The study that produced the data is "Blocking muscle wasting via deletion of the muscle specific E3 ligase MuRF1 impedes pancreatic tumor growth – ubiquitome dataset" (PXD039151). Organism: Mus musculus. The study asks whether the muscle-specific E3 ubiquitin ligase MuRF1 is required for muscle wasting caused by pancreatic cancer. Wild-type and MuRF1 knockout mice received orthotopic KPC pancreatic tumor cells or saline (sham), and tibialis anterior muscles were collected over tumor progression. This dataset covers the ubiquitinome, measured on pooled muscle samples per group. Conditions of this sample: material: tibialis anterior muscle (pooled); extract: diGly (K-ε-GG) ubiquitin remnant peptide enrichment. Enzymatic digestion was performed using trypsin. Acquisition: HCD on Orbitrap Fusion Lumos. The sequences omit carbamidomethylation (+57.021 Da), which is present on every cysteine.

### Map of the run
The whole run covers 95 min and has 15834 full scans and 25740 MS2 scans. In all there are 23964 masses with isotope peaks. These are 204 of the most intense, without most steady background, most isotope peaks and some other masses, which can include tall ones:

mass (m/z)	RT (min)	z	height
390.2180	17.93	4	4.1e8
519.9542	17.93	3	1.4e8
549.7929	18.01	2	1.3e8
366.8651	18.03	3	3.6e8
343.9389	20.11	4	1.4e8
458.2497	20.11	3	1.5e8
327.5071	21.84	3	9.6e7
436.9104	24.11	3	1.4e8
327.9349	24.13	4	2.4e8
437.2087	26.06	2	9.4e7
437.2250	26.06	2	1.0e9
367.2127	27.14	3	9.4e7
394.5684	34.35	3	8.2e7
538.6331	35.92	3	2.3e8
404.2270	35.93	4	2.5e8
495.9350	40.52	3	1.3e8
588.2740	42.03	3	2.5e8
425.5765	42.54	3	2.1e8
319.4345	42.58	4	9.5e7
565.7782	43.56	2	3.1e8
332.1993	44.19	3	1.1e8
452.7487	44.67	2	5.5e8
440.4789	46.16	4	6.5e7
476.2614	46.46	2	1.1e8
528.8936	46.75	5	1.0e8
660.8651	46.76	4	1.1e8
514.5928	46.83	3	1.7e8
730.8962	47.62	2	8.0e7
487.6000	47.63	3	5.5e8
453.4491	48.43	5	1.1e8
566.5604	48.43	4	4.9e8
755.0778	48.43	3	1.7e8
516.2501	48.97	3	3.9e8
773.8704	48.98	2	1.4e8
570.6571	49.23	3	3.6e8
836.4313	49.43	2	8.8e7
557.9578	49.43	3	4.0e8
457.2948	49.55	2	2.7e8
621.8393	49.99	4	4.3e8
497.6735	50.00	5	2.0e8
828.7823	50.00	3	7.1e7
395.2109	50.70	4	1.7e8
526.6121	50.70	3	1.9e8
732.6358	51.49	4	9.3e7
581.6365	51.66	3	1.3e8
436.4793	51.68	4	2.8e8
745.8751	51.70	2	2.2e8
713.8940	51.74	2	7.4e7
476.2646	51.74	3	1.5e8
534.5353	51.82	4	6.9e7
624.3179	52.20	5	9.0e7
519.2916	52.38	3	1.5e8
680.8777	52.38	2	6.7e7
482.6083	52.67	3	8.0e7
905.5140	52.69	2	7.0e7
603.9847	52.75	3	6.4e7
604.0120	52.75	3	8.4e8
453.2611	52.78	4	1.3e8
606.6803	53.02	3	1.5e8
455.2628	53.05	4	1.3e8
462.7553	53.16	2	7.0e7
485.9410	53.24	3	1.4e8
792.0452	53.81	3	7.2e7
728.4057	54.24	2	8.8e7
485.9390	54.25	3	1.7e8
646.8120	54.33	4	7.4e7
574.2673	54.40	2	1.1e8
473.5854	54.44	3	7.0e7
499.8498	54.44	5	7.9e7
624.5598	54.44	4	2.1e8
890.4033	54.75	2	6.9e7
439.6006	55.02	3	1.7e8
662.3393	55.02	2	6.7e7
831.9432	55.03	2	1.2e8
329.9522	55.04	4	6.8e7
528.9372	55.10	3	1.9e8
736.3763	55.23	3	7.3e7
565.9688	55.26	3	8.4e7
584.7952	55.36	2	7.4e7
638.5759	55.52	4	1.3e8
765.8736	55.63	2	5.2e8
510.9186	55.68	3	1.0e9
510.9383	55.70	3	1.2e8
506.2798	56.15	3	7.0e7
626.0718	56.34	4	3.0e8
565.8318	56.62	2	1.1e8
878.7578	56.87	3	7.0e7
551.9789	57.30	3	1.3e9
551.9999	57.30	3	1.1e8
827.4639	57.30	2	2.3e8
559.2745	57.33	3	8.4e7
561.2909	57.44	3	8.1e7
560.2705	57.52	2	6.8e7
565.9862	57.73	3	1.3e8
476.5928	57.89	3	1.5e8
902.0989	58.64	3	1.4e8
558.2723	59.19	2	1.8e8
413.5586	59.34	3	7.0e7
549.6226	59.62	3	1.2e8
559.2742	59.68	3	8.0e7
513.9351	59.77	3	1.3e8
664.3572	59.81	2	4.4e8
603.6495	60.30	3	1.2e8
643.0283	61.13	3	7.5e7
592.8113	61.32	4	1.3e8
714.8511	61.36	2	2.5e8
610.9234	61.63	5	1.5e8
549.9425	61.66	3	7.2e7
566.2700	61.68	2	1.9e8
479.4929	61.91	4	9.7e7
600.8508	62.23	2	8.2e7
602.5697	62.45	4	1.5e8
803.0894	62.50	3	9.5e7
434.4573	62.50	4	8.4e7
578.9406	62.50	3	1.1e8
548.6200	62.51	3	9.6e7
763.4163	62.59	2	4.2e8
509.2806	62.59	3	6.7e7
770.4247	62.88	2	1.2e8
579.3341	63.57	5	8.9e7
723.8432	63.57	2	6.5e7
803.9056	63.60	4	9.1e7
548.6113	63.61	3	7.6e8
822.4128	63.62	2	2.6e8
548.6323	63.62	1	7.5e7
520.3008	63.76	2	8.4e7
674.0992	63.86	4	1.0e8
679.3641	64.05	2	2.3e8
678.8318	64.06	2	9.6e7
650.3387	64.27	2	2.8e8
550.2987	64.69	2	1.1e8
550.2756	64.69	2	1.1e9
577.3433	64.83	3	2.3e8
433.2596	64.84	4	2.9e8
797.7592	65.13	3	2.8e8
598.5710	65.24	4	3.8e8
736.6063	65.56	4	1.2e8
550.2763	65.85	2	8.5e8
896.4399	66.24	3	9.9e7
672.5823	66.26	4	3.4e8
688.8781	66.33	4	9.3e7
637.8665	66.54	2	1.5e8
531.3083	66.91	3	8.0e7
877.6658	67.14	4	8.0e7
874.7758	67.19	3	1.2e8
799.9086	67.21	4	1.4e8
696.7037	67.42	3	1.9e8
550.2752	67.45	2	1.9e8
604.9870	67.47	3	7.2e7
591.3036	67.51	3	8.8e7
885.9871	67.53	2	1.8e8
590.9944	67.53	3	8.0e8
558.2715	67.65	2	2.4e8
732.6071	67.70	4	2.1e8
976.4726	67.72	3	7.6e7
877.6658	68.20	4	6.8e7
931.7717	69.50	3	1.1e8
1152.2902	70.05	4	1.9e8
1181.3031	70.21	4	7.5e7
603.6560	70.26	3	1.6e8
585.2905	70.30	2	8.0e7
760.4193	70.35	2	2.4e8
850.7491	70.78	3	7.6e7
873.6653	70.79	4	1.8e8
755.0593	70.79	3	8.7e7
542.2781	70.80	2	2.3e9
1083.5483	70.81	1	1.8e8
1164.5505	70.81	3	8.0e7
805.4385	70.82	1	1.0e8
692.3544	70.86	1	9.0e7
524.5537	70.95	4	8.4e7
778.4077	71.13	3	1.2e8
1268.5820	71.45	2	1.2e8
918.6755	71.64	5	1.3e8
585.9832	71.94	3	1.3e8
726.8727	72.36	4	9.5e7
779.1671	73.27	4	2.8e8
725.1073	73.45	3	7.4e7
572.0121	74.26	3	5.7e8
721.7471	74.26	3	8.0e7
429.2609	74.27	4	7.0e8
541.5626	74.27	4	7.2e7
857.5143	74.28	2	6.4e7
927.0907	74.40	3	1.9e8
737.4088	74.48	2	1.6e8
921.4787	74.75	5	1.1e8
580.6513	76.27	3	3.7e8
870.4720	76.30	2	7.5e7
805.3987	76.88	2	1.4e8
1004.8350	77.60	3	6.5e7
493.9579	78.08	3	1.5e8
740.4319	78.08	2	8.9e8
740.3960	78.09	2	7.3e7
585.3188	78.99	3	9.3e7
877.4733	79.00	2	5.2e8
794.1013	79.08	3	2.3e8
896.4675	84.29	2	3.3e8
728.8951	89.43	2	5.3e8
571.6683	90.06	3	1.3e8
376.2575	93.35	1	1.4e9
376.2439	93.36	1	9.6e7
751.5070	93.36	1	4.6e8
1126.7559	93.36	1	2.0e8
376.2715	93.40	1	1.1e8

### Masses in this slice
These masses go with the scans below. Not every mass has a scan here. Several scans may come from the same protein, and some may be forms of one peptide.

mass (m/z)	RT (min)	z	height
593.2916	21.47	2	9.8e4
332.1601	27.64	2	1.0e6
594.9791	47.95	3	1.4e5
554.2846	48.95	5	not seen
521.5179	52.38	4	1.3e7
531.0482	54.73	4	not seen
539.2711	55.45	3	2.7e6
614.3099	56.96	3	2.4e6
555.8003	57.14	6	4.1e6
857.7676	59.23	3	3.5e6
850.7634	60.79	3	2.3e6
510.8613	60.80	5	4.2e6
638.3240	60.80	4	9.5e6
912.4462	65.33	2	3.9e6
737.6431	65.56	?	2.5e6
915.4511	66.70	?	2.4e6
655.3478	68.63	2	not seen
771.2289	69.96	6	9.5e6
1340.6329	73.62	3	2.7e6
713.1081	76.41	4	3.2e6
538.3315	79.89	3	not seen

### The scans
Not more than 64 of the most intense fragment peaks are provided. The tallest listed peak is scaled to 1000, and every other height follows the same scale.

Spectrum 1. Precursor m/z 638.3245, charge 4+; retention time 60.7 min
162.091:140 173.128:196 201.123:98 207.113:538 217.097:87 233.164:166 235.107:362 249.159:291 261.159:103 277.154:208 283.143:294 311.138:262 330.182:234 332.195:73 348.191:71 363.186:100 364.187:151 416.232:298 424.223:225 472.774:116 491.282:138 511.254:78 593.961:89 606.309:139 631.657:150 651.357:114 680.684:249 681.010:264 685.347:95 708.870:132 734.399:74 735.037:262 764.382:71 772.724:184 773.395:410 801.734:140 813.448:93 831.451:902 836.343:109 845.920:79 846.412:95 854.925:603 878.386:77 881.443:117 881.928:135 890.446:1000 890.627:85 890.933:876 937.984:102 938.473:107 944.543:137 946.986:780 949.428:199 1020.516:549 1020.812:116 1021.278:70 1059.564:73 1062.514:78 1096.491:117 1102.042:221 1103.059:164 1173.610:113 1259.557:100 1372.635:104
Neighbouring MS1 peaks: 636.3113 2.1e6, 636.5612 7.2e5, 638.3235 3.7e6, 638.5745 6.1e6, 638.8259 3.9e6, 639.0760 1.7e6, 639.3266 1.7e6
Likeliest peptide: FSLYFLAYEDKNDIPKDKSEK (confidence 99%)
Protein: Lactoylglutathione lyase (Glo1, Q9CPU0)
Interpreted peaks:
162.091:140(n/a) 173.128:196(int SL-28) 201.123:98(int SL) 207.113:538(a2) 217.097:87(b2-18) 233.164:166(int FL-28) 235.107:362(b2) 249.159:291(int LY-28) 261.159:103(int FL) 277.154:208(int LY) 283.143:294(int YF-28) 311.138:262(int YF) 330.182:234(b3-18) 332.195:73(int FLA) 348.191:71(b3) 363.186:100(y3) 364.187:151(int SLY) 416.232:298(y7^2+) 424.223:225(int LYF) 472.774:116(y8^2+) 491.282:138(y4) 511.254:78(b4) 593.961:89(y15^3+) 606.309:139(y5) 631.657:150(y16^3+) 651.357:114(y11^2+) 680.684:249(y17^3+) 681.010:264(n/a) 685.347:95(int PKDKSE) 708.870:132(y12^2+) 734.399:74(y6) 735.037:262(y18^3+) 764.382:71(y13-18^2+) 772.724:184(y19^3+) 773.395:410(y13^2+) 801.734:140(y20^3+) 813.448:93(y7-18) 831.451:902(y7) 836.343:109(n/a) 845.920:79(y14-18^2+) 846.412:95(y14-17^2+) 854.925:603(y14^2+) 878.386:77(n/a) 881.443:117(y15-18^2+) 881.928:135(y15-17^2+) 890.446:1000(y15^2+) 890.627:85(n/a) 890.933:876(n/a) 937.984:102(y16-18^2+) 938.473:107(y16-17^2+) 944.543:137(y8) 946.986:780(y16^2+) 949.428:199(n/a) 1020.516:549(y17^2+) 1020.812:116(n/a) 1021.278:70(n/a) 1059.564:73(y9) 1062.514:78(n/a) 1096.491:117(n/a) 1102.042:221(y18^2+) 1103.059:164(n/a) 1173.610:113(y10) 1259.557:100(n/a) 1372.635:104(n/a)

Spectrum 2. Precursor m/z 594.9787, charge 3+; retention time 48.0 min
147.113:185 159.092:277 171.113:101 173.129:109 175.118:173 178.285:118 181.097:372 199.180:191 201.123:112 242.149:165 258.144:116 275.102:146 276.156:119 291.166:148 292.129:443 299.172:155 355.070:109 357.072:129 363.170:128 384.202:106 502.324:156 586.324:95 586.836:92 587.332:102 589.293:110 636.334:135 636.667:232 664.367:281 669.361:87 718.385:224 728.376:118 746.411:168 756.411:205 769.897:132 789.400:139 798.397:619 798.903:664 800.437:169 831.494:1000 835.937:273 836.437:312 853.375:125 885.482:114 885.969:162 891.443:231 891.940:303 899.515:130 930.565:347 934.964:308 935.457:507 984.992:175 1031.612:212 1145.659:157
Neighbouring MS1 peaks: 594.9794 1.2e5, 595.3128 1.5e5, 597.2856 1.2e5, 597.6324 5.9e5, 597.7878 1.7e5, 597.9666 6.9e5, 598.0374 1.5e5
Likeliest peptide: YQASTSNTVSK(+114.04)LLEK (confidence 99%)
Protein: Caveolae-associated protein 2 (Cavin2, Q63918)
Interpreted peaks:
147.113:185(y1) 159.092:277(n/a) 171.113:101(n/a) 173.129:109(n/a) 175.118:173(n/a) 178.285:118(n/a) 181.097:372(n/a) 199.180:191(n/a) 201.123:112(n/a) 242.149:165(n/a) 258.144:116(y2-18) 275.102:146(b2-17) 276.156:119(y2) 291.166:148(n/a) 292.129:443(b2) 299.172:155(n/a) 355.070:109(n/a) 357.072:129(n/a) 363.170:128(b3) 384.202:106(n/a) 502.324:156(y4) 586.324:95(n/a) 586.836:92(n/a) 587.332:102(n/a) 589.293:110(n/a) 636.334:135(n/a) 636.667:232(n/a) 664.367:281(n/a) 669.361:87(n/a) 718.385:224(n/a) 728.376:118(n/a) 746.411:168(y13^2+) 756.411:205(n/a) 769.897:132(n/a) 789.400:139(n/a) 798.397:619(n/a) 798.903:664(n/a) 800.437:169(n/a) 831.494:1000(y6) 835.937:273(n/a) 836.437:312(n/a) 853.375:125(b8) 885.482:114(n/a) 885.969:162(n/a) 891.443:231(n/a) 891.940:303(n/a) 899.515:130(n/a) 930.565:347(y7) 934.964:308(n/a) 935.457:507(n/a) 984.992:175(n/a) 1031.612:212(y8) 1145.659:157(y9)

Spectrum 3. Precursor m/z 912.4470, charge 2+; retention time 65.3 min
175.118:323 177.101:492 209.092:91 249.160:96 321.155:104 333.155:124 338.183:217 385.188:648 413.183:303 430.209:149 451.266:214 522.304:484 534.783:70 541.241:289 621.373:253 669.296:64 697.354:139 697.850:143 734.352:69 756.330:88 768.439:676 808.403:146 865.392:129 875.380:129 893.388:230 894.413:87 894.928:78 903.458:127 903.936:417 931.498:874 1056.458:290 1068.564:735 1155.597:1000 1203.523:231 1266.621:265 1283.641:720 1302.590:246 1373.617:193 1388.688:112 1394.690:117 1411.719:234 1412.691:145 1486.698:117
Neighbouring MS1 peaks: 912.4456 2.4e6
Likeliest peptide: (-17.03)-QPGFQQSHYFVALYR (confidence 99%)
Protein: SH3 and cysteine-rich domain-containing protein 3 (Stac3, Q8BZ71)
Interpreted peaks:
175.118:323(y1) 177.101:492(n/a) 209.092:91(b2) 249.160:96(n/a) 321.155:104(y2-17) 333.155:124(int GFQ) 338.183:217(y2) 385.188:648(a4) 413.183:303(b4) 430.209:149(int PGFQ) 451.266:214(y3) 522.304:484(y4) 534.783:70(y8^2+) 541.241:289(b5) 621.373:253(y5) 669.296:64(b6) 697.354:139(y11-18^2+) 697.850:143(y11-17^2+) 734.352:69(n/a) 756.330:88(b7) 768.439:676(y6) 808.403:146(y13^2+) 865.392:129(a8) 875.380:129(b8-18) 893.388:230(b8) 894.413:87(n/a) 894.928:78(n/a) 903.458:127(n/a) 903.936:417(prec-17^2+) 931.498:874(y7) 1056.458:290(b9) 1068.564:735(y8) 1155.597:1000(y9) 1203.523:231(b10) 1266.621:265(y10-17) 1283.641:720(y10) 1302.590:246(b11) 1373.617:193(b12) 1388.688:112(n/a) 1394.690:117(y11-17) 1411.719:234(y11) 1412.691:145(n/a) 1486.698:117(b13)

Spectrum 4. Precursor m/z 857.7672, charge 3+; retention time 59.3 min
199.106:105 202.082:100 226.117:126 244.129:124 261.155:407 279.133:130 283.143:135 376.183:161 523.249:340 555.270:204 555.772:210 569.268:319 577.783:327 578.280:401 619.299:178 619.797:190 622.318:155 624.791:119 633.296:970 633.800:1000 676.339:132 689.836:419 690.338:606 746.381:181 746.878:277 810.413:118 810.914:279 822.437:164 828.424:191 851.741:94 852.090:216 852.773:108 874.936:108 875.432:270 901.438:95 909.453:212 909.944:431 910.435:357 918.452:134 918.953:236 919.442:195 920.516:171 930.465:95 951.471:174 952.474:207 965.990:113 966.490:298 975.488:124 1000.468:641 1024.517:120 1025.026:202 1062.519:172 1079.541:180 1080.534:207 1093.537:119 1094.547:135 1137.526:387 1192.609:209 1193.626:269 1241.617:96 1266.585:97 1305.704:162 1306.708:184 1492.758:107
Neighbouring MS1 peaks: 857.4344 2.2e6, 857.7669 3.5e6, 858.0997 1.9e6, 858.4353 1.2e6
Likeliest peptide: unknown
Some peaks fit a peptide that may have been co-isolated: SNIDRLEGDHQLLQESLVFDNK (3+), giving 202.08 [b2] | 261.16 [y2] | 376.18 [y3] | 523.25 [y4] | 622.32 [y5] | 822.44 [y7] | 828.42 [b7] | 1000.47 [b9] | 1079.54 [y9] | 1137.53 [b10] | 1305.70 [y11]

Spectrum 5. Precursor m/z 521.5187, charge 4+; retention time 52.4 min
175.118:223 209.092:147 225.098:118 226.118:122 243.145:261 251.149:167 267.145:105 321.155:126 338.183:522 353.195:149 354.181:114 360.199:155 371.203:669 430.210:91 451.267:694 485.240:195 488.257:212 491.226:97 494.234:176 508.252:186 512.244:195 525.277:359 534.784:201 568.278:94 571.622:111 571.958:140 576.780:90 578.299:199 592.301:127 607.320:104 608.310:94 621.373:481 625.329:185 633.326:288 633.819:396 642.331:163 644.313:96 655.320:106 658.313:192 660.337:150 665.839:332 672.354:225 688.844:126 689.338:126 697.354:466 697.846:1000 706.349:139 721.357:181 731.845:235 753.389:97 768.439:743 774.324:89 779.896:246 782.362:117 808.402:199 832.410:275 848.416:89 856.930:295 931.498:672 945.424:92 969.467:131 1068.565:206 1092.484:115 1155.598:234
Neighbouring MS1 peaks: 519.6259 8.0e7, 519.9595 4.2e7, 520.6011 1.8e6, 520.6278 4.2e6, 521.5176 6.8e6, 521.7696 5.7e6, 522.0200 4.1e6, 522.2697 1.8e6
Compared with scan 3, this peptide measures about 259.17 Da heavier. Recurring here: that scan's y3, y5, y6, y7, y8, y8^2+, y9 and y13^2+. Shifted by that mass: that scan's b4 to 672.35 (b6 here).
Likeliest peptide: NKQPGFQQSHYFVALYR (confidence 99%)
Protein: SH3 and cysteine-rich domain-containing protein 3 (Stac3, Q8BZ71)
Interpreted peaks:
175.118:223(y1) 209.092:147(n/a) 225.098:118(int SH) 226.118:122(b2-17) 243.145:261(b2) 251.149:167(n/a) 267.145:105(n/a) 321.155:126(y2-17) 338.183:522(y2) 353.195:149(b3-18) 354.181:114(b3-17) 360.199:155(n/a) 371.203:669(b3) 430.210:91(int QPGF) 451.267:694(y3) 485.240:195(n/a) 488.257:212(n/a) 491.226:97(int FQQS) 494.234:176(n/a) 508.252:186(b9^2+) 512.244:195(n/a) 525.277:359(b5) 534.784:201(y8^2+) 568.278:94(n/a) 571.622:111(y14^3+) 571.958:140(y14^3+ 13C) 576.780:90(b10^2+) 578.299:199(y9^2+) 592.301:127(n/a) 607.320:104(n/a) 608.310:94(n/a) 621.373:481(y5) 625.329:185(n/a) 633.326:288(y10-18^2+) 633.819:396(y10-17^2+) 642.331:163(y10^2+) 644.313:96(n/a) 655.320:106(b6-17) 658.313:192(b11^2+) 660.337:150(n/a) 665.839:332(n/a) 672.354:225(b6) 688.844:126(n/a) 689.338:126(n/a) 697.354:466(y11-18^2+) 697.846:1000(y11-17^2+) 706.349:139(y11^2+) 721.357:181(n/a) 731.845:235(b12^2+) 753.389:97(n/a) 768.439:743(y6) 774.324:89(n/a) 779.896:246(y12^2+) 782.362:117(n/a) 808.402:199(y13^2+) 832.410:275(n/a) 848.416:89(y14-17^2+) 856.930:295(y14^2+) 931.498:672(y7) 945.424:92(n/a) 969.467:131(n/a) 1068.565:206(y8) 1092.484:115(n/a) 1155.598:234(y9)

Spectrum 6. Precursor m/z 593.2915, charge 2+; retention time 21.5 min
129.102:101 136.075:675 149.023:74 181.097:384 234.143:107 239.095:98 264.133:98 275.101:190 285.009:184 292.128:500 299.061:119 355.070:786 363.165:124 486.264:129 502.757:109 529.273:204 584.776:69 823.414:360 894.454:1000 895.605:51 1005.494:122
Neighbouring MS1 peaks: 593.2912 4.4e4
Compared with scan 2, this peptide measures about 597.35 Da lighter. Recurring here: scan 2's b2 and b3. Moved by the same mass: scan 2's y6 to 234.14 (y2 here).
Likeliest peptide: YQASTSNTVSK (confidence 90%)
Protein: Caveolae-associated protein 2 (Cavin2, Q63918)
Interpreted peaks:
129.102:101(y1-18) 136.075:675(immonium Y) 149.023:74(n/a) 181.097:384(n/a) 234.143:107(y2) 239.095:98(n/a) 264.133:98(a2) 275.101:190(b2-17) 285.009:184(n/a) 292.128:500(b2) 299.061:119(n/a) 355.070:786(n/a) 363.165:124(b3) 486.264:129(n/a) 502.757:109(y10-18^2+) 529.273:204(n/a) 584.776:69(prec-17^2+) 823.414:360(y8) 894.454:1000(y9) 895.605:51(n/a) 1005.494:122(y10-17)

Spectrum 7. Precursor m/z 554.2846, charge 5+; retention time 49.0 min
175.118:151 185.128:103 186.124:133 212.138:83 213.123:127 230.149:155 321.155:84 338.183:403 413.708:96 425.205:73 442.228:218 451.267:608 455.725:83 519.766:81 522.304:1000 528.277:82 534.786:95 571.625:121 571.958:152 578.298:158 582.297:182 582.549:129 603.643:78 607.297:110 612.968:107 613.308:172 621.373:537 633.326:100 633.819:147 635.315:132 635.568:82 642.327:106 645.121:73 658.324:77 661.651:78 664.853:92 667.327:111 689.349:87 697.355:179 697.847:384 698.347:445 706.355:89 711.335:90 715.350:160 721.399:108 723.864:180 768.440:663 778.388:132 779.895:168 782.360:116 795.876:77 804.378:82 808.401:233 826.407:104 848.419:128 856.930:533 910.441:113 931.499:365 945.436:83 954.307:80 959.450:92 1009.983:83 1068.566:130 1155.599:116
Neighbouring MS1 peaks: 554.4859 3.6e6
Against scan 5, this peptide measures about 684.34 Da heavier. Shared peaks include scan 5's y9, y9^2+, y10^2+, y11^2+, y12^2+, y13^2+, y14^2+ and y14^3+.
Likeliest peptide: KTPDDKNKQPGFQQSHYFVALYR (confidence 99%)
Protein: SH3 and cysteine-rich domain-containing protein 3 (Stac3, Q8BZ71)
Interpreted peaks:
175.118:151(y1) 185.128:103(int AL) 186.124:133(n/a) 212.138:83(b2-18) 213.123:127(b2-17) 230.149:155(b2) 321.155:84(y2-17) 338.183:403(y2) 413.708:96(n/a) 425.205:73(b4-17) 442.228:218(b4) 451.267:608(y3) 455.725:83(n/a) 519.766:81(b9-17^2+) 522.304:1000(y4) 528.277:82(b9^2+) 534.786:95(y8^2+) 571.625:121(y14^3+) 571.958:152(y14^3+ 13C) 578.298:158(y9^2+) 582.297:182(n/a) 582.549:129(n/a) 603.643:78(n/a) 607.297:110(n/a) 612.968:107(b16^3+) 613.308:172(b16^3+ 13C) 621.373:537(y5) 633.326:100(y10-18^2+) 633.819:147(y10-17^2+) 635.315:132(n/a) 635.568:82(n/a) 642.327:106(y10^2+) 645.121:73(n/a) 658.324:77(n/a) 661.651:78(n/a) 664.853:92(n/a) 667.327:111(b17^3+) 689.349:87(n/a) 697.355:179(y11-18^2+) 697.847:384(y11-17^2+) 698.347:445(int PDDKNK) 706.355:89(y11^2+) 711.335:90(n/a) 715.350:160(n/a) 721.399:108(n/a) 723.864:180(n/a) 768.440:663(y6) 778.388:132(n/a) 779.895:168(y12^2+) 782.360:116(b7-17) 795.876:77(n/a) 804.378:82(n/a) 808.401:233(y13^2+) 826.407:104(n/a) 848.419:128(y14-17^2+) 856.930:533(y14^2+) 910.441:113(b16-17^2+) 931.499:365(y7) 945.436:83(n/a) 954.307:80(n/a) 959.450:92(n/a) 1009.983:83(n/a) 1068.566:130(y8) 1155.599:116(y9)

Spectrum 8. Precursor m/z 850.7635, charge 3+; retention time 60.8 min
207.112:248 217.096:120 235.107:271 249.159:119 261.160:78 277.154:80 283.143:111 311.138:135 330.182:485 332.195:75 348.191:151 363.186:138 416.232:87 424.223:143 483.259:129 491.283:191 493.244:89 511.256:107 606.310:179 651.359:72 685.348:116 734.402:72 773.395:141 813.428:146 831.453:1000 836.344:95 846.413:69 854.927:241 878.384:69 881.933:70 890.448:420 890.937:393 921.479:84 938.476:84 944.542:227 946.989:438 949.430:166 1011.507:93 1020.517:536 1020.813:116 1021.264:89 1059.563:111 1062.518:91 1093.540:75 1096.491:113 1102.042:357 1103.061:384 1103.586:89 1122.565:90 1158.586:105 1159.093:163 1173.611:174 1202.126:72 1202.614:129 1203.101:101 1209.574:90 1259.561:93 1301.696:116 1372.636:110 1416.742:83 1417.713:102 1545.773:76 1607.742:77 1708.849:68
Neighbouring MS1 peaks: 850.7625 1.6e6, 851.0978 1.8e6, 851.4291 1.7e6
The same neutral mass as scan 1, in a different charge state and at about the same time. The peaks in common include that scan's y10, y11^2+, y13^2+, y14^2+, y15^2+, y16^2+, y17^2+ and y18^2+.
Likeliest peptide: FSLYFLAYEDKNDIPKDKSEK (confidence 99%)
Protein: Lactoylglutathione lyase (Glo1, Q9CPU0)
Interpreted peaks:
207.112:248(a2) 217.096:120(b2-18) 235.107:271(b2) 249.159:119(int LY-28) 261.160:78(int FL) 277.154:80(int LY) 283.143:111(int YF-28) 311.138:135(int YF) 330.182:485(b3-18) 332.195:75(int FLA) 348.191:151(b3) 363.186:138(y3) 416.232:87(y7^2+) 424.223:143(int LYF) 483.259:129(a4) 491.283:191(y4) 493.244:89(b4-18) 511.256:107(b4) 606.310:179(y5) 651.359:72(y11^2+) 685.348:116(int PKDKSE) 734.402:72(y6) 773.395:141(y13^2+) 813.428:146(n/a) 831.453:1000(y7) 836.344:95(n/a) 846.413:69(y14-17^2+) 854.927:241(y14^2+) 878.384:69(n/a) 881.933:70(y15-17^2+) 890.448:420(y15^2+) 890.937:393(n/a) 921.479:84(n/a) 938.476:84(y16-17^2+) 944.542:227(y8) 946.989:438(y16^2+) 949.430:166(n/a) 1011.507:93(y17-18^2+) 1020.517:536(y17^2+) 1020.813:116(n/a) 1021.264:89(n/a) 1059.563:111(y9) 1062.518:91(n/a) 1093.540:75(y18-17^2+) 1096.491:113(n/a) 1102.042:357(y18^2+) 1103.061:384(n/a) 1103.586:89(n/a) 1122.565:90(n/a) 1158.586:105(y19^2+) 1159.093:163(y19^2+ 13C) 1173.611:174(y10) 1202.126:72(y20^2+) 1202.614:129(n/a) 1203.101:101(n/a) 1209.574:90(n/a) 1259.561:93(n/a) 1301.696:116(y11) 1372.636:110(n/a) 1416.742:83(y12) 1417.713:102(n/a) 1545.773:76(y13) 1607.742:77(n/a) 1708.849:68(y14)

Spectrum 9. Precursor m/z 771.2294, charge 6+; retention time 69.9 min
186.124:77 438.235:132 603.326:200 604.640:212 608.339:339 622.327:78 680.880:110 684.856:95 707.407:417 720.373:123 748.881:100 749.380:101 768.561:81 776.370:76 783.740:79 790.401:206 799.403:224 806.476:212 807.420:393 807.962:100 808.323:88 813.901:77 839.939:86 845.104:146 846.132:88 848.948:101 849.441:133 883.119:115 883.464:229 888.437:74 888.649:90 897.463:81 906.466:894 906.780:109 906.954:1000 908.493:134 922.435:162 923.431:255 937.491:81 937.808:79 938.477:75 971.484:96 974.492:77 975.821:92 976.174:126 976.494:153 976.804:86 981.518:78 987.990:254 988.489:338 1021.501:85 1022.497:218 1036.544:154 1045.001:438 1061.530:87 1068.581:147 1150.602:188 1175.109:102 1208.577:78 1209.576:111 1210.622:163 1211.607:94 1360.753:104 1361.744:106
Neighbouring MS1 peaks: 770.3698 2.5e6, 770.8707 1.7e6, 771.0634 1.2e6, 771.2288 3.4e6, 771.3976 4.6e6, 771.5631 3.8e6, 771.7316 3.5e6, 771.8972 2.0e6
Likeliest peptide: QEAHFSLVHYAGTVDYNIMGWLEKNK(+114.04)DPLNETVVGLYQK selected as M+1 (confidence 30%); alternatively QEAHFSLVHYAGTVDYNIMGWLEK(+114.04)NKDPLNETVVGLYQK selected as M+1 (confidence 25%); alternatively none of these (confidence 45%)
Protein: Myosin-6 (Myh6, Q02566), if the peptide is right
Interpreted peaks (first sequence):
186.124:77(n/a) 438.235:132(y3) 603.326:200(n/a) 604.640:212(n/a) 608.339:339(y5) 622.327:78(n/a) 680.880:110(y12^2+) 684.856:95(n/a) 707.407:417(y6) 720.373:123(n/a) 748.881:100(n/a) 749.380:101(n/a) 768.561:81(n/a) 776.370:76(n/a) 783.740:79(n/a) 790.401:206(n/a) 799.403:224(n/a) 806.476:212(y7) 807.420:393(n/a) 807.962:100(n/a) 808.323:88(n/a) 813.901:77(n/a) 839.939:86(n/a) 845.104:146(n/a) 846.132:88(n/a) 848.948:101(n/a) 849.441:133(n/a) 883.119:115(n/a) 883.464:229(n/a) 888.437:74(n/a) 888.649:90(n/a) 897.463:81(n/a) 906.466:894(n/a) 906.780:109(n/a) 906.954:1000(n/a) 908.493:134(n/a) 922.435:162(n/a) 923.431:255(n/a) 937.491:81(n/a) 937.808:79(n/a) 938.477:75(n/a) 971.484:96(n/a) 974.492:77(n/a) 975.821:92(n/a) 976.174:126(n/a) 976.494:153(n/a) 976.804:86(n/a) 981.518:78(n/a) 987.990:254(n/a) 988.489:338(n/a) 1021.501:85(n/a) 1022.497:218(n/a) 1036.544:154(y17-17^2+) 1045.001:438(n/a) 1061.530:87(n/a) 1068.581:147(n/a) 1150.602:188(y10) 1175.109:102(n/a) 1208.577:78(n/a) 1209.576:111(n/a) 1210.622:163(n/a) 1211.607:94(n/a) 1360.753:104(y12) 1361.744:106(n/a)

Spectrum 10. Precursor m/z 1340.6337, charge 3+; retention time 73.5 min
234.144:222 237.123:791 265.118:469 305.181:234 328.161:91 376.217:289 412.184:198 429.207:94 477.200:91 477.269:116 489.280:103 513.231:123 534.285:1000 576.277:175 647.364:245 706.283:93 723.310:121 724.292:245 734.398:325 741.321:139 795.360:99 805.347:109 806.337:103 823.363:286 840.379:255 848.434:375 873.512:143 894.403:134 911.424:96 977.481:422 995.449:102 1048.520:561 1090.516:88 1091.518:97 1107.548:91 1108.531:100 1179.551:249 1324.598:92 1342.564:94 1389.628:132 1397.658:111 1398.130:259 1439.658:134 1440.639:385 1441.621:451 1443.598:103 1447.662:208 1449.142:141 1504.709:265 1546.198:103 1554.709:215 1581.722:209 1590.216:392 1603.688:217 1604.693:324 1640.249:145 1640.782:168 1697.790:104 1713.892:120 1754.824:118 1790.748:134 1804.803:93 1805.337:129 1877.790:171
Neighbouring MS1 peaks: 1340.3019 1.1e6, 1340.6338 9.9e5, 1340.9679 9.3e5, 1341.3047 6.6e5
Likeliest peptide: no confident match

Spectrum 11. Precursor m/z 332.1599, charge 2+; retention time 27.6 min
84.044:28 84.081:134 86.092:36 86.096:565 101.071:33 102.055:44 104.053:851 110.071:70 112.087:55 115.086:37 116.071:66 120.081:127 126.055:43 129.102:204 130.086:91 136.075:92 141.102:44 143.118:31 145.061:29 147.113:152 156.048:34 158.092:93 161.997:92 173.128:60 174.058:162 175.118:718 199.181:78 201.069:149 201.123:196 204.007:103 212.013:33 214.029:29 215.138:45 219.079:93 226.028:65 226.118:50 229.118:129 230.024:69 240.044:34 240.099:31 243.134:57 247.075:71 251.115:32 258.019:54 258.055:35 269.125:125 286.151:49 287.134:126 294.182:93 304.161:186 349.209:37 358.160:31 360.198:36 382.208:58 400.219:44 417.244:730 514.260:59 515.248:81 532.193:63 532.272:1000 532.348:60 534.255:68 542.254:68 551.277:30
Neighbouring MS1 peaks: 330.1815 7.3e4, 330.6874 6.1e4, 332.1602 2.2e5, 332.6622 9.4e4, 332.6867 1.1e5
Likeliest peptide: no confident match

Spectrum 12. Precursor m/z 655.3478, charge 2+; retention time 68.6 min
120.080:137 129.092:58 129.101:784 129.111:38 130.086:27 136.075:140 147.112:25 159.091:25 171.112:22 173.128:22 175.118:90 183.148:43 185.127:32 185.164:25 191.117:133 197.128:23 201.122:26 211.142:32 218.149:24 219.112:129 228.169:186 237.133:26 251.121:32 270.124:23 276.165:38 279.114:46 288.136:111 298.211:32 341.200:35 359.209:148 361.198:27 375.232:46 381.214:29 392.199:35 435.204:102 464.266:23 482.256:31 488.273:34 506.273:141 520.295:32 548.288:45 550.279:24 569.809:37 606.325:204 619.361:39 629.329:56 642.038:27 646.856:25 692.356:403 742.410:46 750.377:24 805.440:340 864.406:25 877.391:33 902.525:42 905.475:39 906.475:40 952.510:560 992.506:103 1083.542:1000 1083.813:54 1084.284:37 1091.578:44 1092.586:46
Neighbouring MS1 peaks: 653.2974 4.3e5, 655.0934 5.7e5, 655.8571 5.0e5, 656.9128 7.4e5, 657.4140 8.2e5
Likeliest peptide: AFVSYIFTYAK (confidence 99%)
Protein: Guanylate-binding protein 6 (Gbp6, A0A0G2JDV3)
Interpreted peaks:
120.080:137(immonium F) 129.092:58(n/a) 129.101:784(y1-18) 129.111:38(n/a) 130.086:27(y1-17) 136.075:140(immonium Y) 147.112:25(y1) 159.091:25(n/a) 171.112:22(n/a) 173.128:22(n/a) 175.118:90(n/a) 183.148:43(n/a) 185.127:32(n/a) 185.164:25(n/a) 191.117:133(a2) 197.128:23(n/a) 201.122:26(y2-17) 211.142:32(n/a) 218.149:24(y2) 219.112:129(b2) 228.169:186(n/a) 237.133:26(n/a) 251.121:32(n/a) 270.124:23(n/a) 276.165:38(n/a) 279.114:46(n/a) 288.136:111(n/a) 298.211:32(n/a) 341.200:35(n/a) 359.209:148(n/a) 361.198:27(n/a) 375.232:46(n/a) 381.214:29(y3) 392.199:35(n/a) 435.204:102(n/a) 464.266:23(n/a) 482.256:31(y4) 488.273:34(n/a) 506.273:141(n/a) 520.295:32(n/a) 548.288:45(n/a) 550.279:24(n/a) 569.809:37(n/a) 606.325:204(n/a) 619.361:39(n/a) 629.329:56(y5) 642.038:27(n/a) 646.856:25(n/a) 692.356:403(n/a) 742.410:46(y6) 750.377:24(n/a) 805.440:340(n/a) 864.406:25(n/a) 877.391:33(n/a) 902.525:42(n/a) 905.475:39(y7) 906.475:40(y7 13C) 952.510:560(n/a) 992.506:103(y8) 1083.542:1000(n/a) 1083.813:54(n/a) 1084.284:37(n/a) 1091.578:44(y9) 1092.586:46(y9 13C)

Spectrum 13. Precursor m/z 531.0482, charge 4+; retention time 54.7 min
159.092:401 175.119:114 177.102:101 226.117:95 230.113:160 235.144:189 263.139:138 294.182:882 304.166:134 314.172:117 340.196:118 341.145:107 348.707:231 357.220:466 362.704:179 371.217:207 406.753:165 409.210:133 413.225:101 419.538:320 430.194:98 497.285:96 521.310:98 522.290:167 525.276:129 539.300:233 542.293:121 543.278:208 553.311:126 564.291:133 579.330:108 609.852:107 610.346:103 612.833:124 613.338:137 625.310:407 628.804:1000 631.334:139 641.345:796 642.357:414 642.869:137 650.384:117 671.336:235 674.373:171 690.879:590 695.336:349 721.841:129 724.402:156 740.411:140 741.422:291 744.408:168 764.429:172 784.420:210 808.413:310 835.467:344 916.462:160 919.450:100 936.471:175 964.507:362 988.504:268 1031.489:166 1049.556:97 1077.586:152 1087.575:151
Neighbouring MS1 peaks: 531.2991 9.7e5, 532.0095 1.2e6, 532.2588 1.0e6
Likeliest peptide: KKQQEVVGFLEANKIDFK (confidence 99%)
Protein: SH3 domain-binding glutamic acid-rich protein (Sh3bgr, Q9WUZ7)
Interpreted peaks:
159.092:401(n/a) 175.119:114(n/a) 177.102:101(n/a) 226.117:95(n/a) 230.113:160(n/a) 235.144:189(n/a) 263.139:138(n/a) 294.182:882(y2) 304.166:134(int VGF) 314.172:117(int LEA) 340.196:118(n/a) 341.145:107(n/a) 348.707:231(n/a) 357.220:466(n/a) 362.704:179(b6-17^2+) 371.217:207(b6^2+) 406.753:165(n/a) 409.210:133(y3) 413.225:101(n/a) 419.538:320(n/a) 430.194:98(n/a) 497.285:96(n/a) 521.310:98(n/a) 522.290:167(y4) 525.276:129(n/a) 539.300:233(y9^2+) 542.293:121(n/a) 543.278:208(n/a) 553.311:126(n/a) 564.291:133(n/a) 579.330:108(b10^2+) 609.852:107(n/a) 610.346:103(n/a) 612.833:124(y10^2+) 613.338:137(y10^2+ 13C) 625.310:407(n/a) 628.804:1000(n/a) 631.334:139(n/a) 641.345:796(y11^2+) 642.357:414(b5) 642.869:137(n/a) 650.384:117(y5) 671.336:235(n/a) 674.373:171(n/a) 690.879:590(y12^2+) 695.336:349(n/a) 721.841:129(n/a) 724.402:156(b6-17) 740.411:140(y13^2+) 741.422:291(b6) 744.408:168(n/a) 764.429:172(y6) 784.420:210(n/a) 808.413:310(n/a) 835.467:344(y7) 916.462:160(n/a) 919.450:100(n/a) 936.471:175(n/a) 964.507:362(y8) 988.504:268(n/a) 1031.489:166(n/a) 1049.556:97(n/a) 1077.586:152(y9) 1087.575:151(n/a)

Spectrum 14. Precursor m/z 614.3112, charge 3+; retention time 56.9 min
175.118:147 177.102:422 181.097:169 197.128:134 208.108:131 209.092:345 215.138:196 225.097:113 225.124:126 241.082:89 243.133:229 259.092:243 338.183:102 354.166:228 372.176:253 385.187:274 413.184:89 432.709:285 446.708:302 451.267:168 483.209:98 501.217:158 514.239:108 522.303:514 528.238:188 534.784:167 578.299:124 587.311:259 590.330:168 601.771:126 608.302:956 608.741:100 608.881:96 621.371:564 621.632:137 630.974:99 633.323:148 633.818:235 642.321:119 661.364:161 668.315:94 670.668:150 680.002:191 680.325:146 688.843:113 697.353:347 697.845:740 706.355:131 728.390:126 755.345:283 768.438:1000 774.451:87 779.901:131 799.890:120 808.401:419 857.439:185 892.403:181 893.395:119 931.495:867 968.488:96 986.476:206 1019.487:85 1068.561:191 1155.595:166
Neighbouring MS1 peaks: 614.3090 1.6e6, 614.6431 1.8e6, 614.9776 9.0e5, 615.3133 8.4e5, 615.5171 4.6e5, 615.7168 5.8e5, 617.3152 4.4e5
Against scan 3, the neutral mass is about 17.03 Da heavier. Recurring here: that scan's y4, y5, y6, y7, y8, y8^2+, y9 and y13^2+.
Likeliest peptide: QPGFQQSHYFVALYR (confidence 99%)
Protein: SH3 and cysteine-rich domain-containing protein 3 (Stac3, Q8BZ71)
Interpreted peaks:
175.118:147(y1) 177.102:422(n/a) 181.097:169(n/a) 197.128:134(n/a) 208.108:131(b2-18) 209.092:345(b2-17) 215.138:196(n/a) 225.097:113(int SH) 225.124:126(n/a) 241.082:89(n/a) 243.133:229(n/a) 259.092:243(n/a) 338.183:102(y2) 354.166:228(n/a) 372.176:253(n/a) 385.187:274(n/a) 413.184:89(b4-17) 432.709:285(n/a) 446.708:302(b8-18^2+) 451.267:168(y3) 483.209:98(n/a) 501.217:158(n/a) 514.239:108(n/a) 522.303:514(y4) 528.238:188(b9-18^2+) 534.784:167(y8^2+) 578.299:124(y9^2+) 587.311:259(n/a) 590.330:168(n/a) 601.771:126(b10-18^2+) 608.302:956(prec-18^3+) 608.741:100(n/a) 608.881:96(n/a) 621.371:564(y5) 621.632:137(n/a) 630.974:99(n/a) 633.323:148(y10-18^2+) 633.818:235(y10-17^2+) 642.321:119(y10^2+) 661.364:161(n/a) 668.315:94(b6-18) 670.668:150(n/a) 680.002:191(n/a) 680.325:146(n/a) 688.843:113(n/a) 697.353:347(y11-18^2+) 697.845:740(y11-17^2+) 706.355:131(y11^2+) 728.390:126(n/a) 755.345:283(b7-18) 768.438:1000(y6) 774.451:87(n/a) 779.901:131(y12^2+) 799.890:120(y13-17^2+) 808.401:419(y13^2+) 857.439:185(n/a) 892.403:181(b8-18) 893.395:119(b8-17) 931.495:867(y7) 968.488:96(n/a) 986.476:206(n/a) 1019.487:85(n/a) 1068.561:191(y8) 1155.595:166(y9)

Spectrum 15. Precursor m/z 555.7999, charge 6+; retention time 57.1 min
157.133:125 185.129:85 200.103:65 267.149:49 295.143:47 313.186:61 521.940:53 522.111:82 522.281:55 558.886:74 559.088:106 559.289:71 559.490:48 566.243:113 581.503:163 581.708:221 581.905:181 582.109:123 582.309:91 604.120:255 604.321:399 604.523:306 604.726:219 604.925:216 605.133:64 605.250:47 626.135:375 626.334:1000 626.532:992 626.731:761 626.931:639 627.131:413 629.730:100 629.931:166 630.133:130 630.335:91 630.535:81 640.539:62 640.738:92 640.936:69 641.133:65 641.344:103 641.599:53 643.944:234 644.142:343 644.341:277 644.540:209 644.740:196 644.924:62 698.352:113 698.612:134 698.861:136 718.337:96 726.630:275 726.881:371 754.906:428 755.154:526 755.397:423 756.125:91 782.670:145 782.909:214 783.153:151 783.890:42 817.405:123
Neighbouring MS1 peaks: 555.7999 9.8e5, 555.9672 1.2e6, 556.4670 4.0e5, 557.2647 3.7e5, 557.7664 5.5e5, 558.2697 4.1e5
Likeliest peptide: unassigned

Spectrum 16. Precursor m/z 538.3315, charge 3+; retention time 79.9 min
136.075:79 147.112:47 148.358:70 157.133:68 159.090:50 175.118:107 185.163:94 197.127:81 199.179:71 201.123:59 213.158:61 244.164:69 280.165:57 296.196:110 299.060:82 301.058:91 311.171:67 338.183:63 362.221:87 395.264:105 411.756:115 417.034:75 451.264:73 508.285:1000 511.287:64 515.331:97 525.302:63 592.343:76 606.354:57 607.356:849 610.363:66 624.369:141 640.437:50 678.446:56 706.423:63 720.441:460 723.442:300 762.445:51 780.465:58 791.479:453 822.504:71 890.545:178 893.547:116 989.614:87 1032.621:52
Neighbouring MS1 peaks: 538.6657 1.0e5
Likeliest peptide: ISQPVVVVAIVGLYR (confidence 99%)
Protein: Guanylate-binding protein 6 (Gbp6, A0A0G2JDV3)
Interpreted peaks:
136.075:79(immonium Y) 147.112:47(n/a) 148.358:70(n/a) 157.133:68(n/a) 159.090:50(n/a) 175.118:107(y1) 185.163:94(int IV-28) 197.127:81(int PV) 199.179:71(n/a) 201.123:59(b2) 213.158:61(int IV) 244.164:69(n/a) 280.165:57(n/a) 296.196:110(int PVV) 299.060:82(n/a) 301.058:91(n/a) 311.171:67(b3-18) 338.183:63(y2) 362.221:87(n/a) 395.264:105(int PVVV) 411.756:115(n/a) 417.034:75(n/a) 451.264:73(y3) 508.285:1000(y4) 511.287:64(n/a) 515.331:97(n/a) 525.302:63(b5) 592.343:76(n/a) 606.354:57(b6-18) 607.356:849(y5) 610.363:66(n/a) 624.369:141(b6) 640.437:50(n/a) 678.446:56(n/a) 706.423:63(b7-17) 720.441:460(y6) 723.442:300(b7) 762.445:51(n/a) 780.465:58(n/a) 791.479:453(y7) 822.504:71(b8) 890.545:178(y8) 893.547:116(b9) 989.614:87(y9) 1032.621:52(n/a)

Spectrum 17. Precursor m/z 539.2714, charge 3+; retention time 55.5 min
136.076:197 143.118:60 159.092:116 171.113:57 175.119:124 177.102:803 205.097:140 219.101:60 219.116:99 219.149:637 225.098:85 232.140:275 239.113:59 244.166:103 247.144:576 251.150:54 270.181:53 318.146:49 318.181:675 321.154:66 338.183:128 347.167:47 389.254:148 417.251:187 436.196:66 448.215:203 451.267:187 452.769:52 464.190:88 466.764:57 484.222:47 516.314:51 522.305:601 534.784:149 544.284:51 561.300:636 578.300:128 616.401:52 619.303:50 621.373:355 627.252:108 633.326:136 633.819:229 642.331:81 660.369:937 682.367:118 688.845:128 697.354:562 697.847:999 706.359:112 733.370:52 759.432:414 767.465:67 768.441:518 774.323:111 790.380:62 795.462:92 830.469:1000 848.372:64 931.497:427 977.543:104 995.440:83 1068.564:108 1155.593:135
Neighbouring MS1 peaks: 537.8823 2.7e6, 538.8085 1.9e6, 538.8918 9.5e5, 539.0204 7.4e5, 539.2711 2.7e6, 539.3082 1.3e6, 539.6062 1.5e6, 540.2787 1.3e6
Compared with scan 14, the neutral mass is about 225.12 Da lighter. The peaks in common include that scan's y6, y7, y8, y8^2+, y9, y9^2+, y10^2+ and y11^2+.
Likeliest peptide: GFQQSHYFVALYR (confidence 99%)
Protein: SH3 and cysteine-rich domain-containing protein 3 (Stac3, Q8BZ71)
Interpreted peaks:
136.076:197(immonium Y) 143.118:60(int VA-28) 159.092:116(n/a) 171.113:57(int VA) 175.119:124(y1) 177.102:803(a2) 205.097:140(b2) 219.101:60(n/a) 219.116:99(n/a) 219.149:637(int FV-28) 225.098:85(int SH) 232.140:275(n/a) 239.113:59(n/a) 244.166:103(n/a) 247.144:576(int FV) 251.150:54(n/a) 270.181:53(n/a) 318.146:49(n/a) 318.181:675(int FVA) 321.154:66(y2-17) 338.183:128(y2) 347.167:47(n/a) 389.254:148(n/a) 417.251:187(n/a) 436.196:66(n/a) 448.215:203(n/a) 451.267:187(y3) 452.769:52(n/a) 464.190:88(n/a) 466.764:57(n/a) 484.222:47(n/a) 516.314:51(n/a) 522.305:601(y4) 534.784:149(y8^2+) 544.284:51(n/a) 561.300:636(n/a) 578.300:128(y9^2+) 616.401:52(n/a) 619.303:50(n/a) 621.373:355(y5) 627.252:108(n/a) 633.326:136(y10-18^2+) 633.819:229(y10-17^2+) 642.331:81(y10^2+) 660.369:937(n/a) 682.367:118(n/a) 688.845:128(n/a) 697.354:562(y11-18^2+) 697.847:999(y11-17^2+) 706.359:112(y11^2+) 733.370:52(n/a) 759.432:414(n/a) 767.465:67(n/a) 768.441:518(y6) 774.323:111(n/a) 790.380:62(n/a) 795.462:92(n/a) 830.469:1000(n/a) 848.372:64(b7) 931.497:427(y7) 977.543:104(n/a) 995.440:83(b8) 1068.564:108(y8) 1155.593:135(y9)

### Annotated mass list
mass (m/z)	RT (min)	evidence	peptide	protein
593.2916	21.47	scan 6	YQASTSNTVSK	Cavin2
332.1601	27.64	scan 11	unknown	-
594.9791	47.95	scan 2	YQASTSNTVSK(+114.04)LLEK	Cavin2
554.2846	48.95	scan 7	KTPDDKNKQPGFQQSHYFVALYR	Stac3
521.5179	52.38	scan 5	NKQPGFQQSHYFVALYR	Stac3
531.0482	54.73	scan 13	KKQQEVVGFLEANKIDFK	Sh3bgr
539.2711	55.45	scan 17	GFQQSHYFVALYR	Stac3
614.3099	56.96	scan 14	QPGFQQSHYFVALYR	Stac3
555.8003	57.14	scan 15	unknown	-
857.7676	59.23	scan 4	unknown	-
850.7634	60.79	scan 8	FSLYFLAYEDKNDIPKDKSEK	Glo1
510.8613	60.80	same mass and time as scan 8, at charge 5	FSLYFLAYEDKNDIPKDKSEK	Glo1
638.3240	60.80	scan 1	FSLYFLAYEDKNDIPKDKSEK	Glo1
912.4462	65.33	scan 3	(-17.03)-QPGFQQSHYFVALYR	Stac3
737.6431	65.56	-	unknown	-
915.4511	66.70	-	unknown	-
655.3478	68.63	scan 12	AFVSYIFTYAK	Gbp6
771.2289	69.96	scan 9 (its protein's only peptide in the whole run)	QEAHFSLVHYAGTVDYNIMGWLEKNK(+114.04)DPLNETVVGLYQK selected as M+1 (only a guess)	Myh6, if the peptide is right (rests on one peptide)
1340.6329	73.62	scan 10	unknown	-
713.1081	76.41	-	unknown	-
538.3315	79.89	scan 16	ISQPVVVVAIVGLYR	Gbp6

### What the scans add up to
- Scans 2 and 6: 2 peptides of Caveolae-associated protein 2 (Cavin2, Q63918). These scans cover residues 103-117 of its 418 residues.
- Scans 3, 5, 7, 14 and 17: 4 peptides of SH3 and cysteine-rich domain-containing protein 3 (Stac3, Q8BZ71). These scans cover residues 231-253 of its 360 residues.
- Scans 12 and 16: 2 peptides of Guanylate-binding protein 6 (Gbp6, A0A0G2JDV3). These scans cover residues 32-46 and 265-275 of its 611 residues.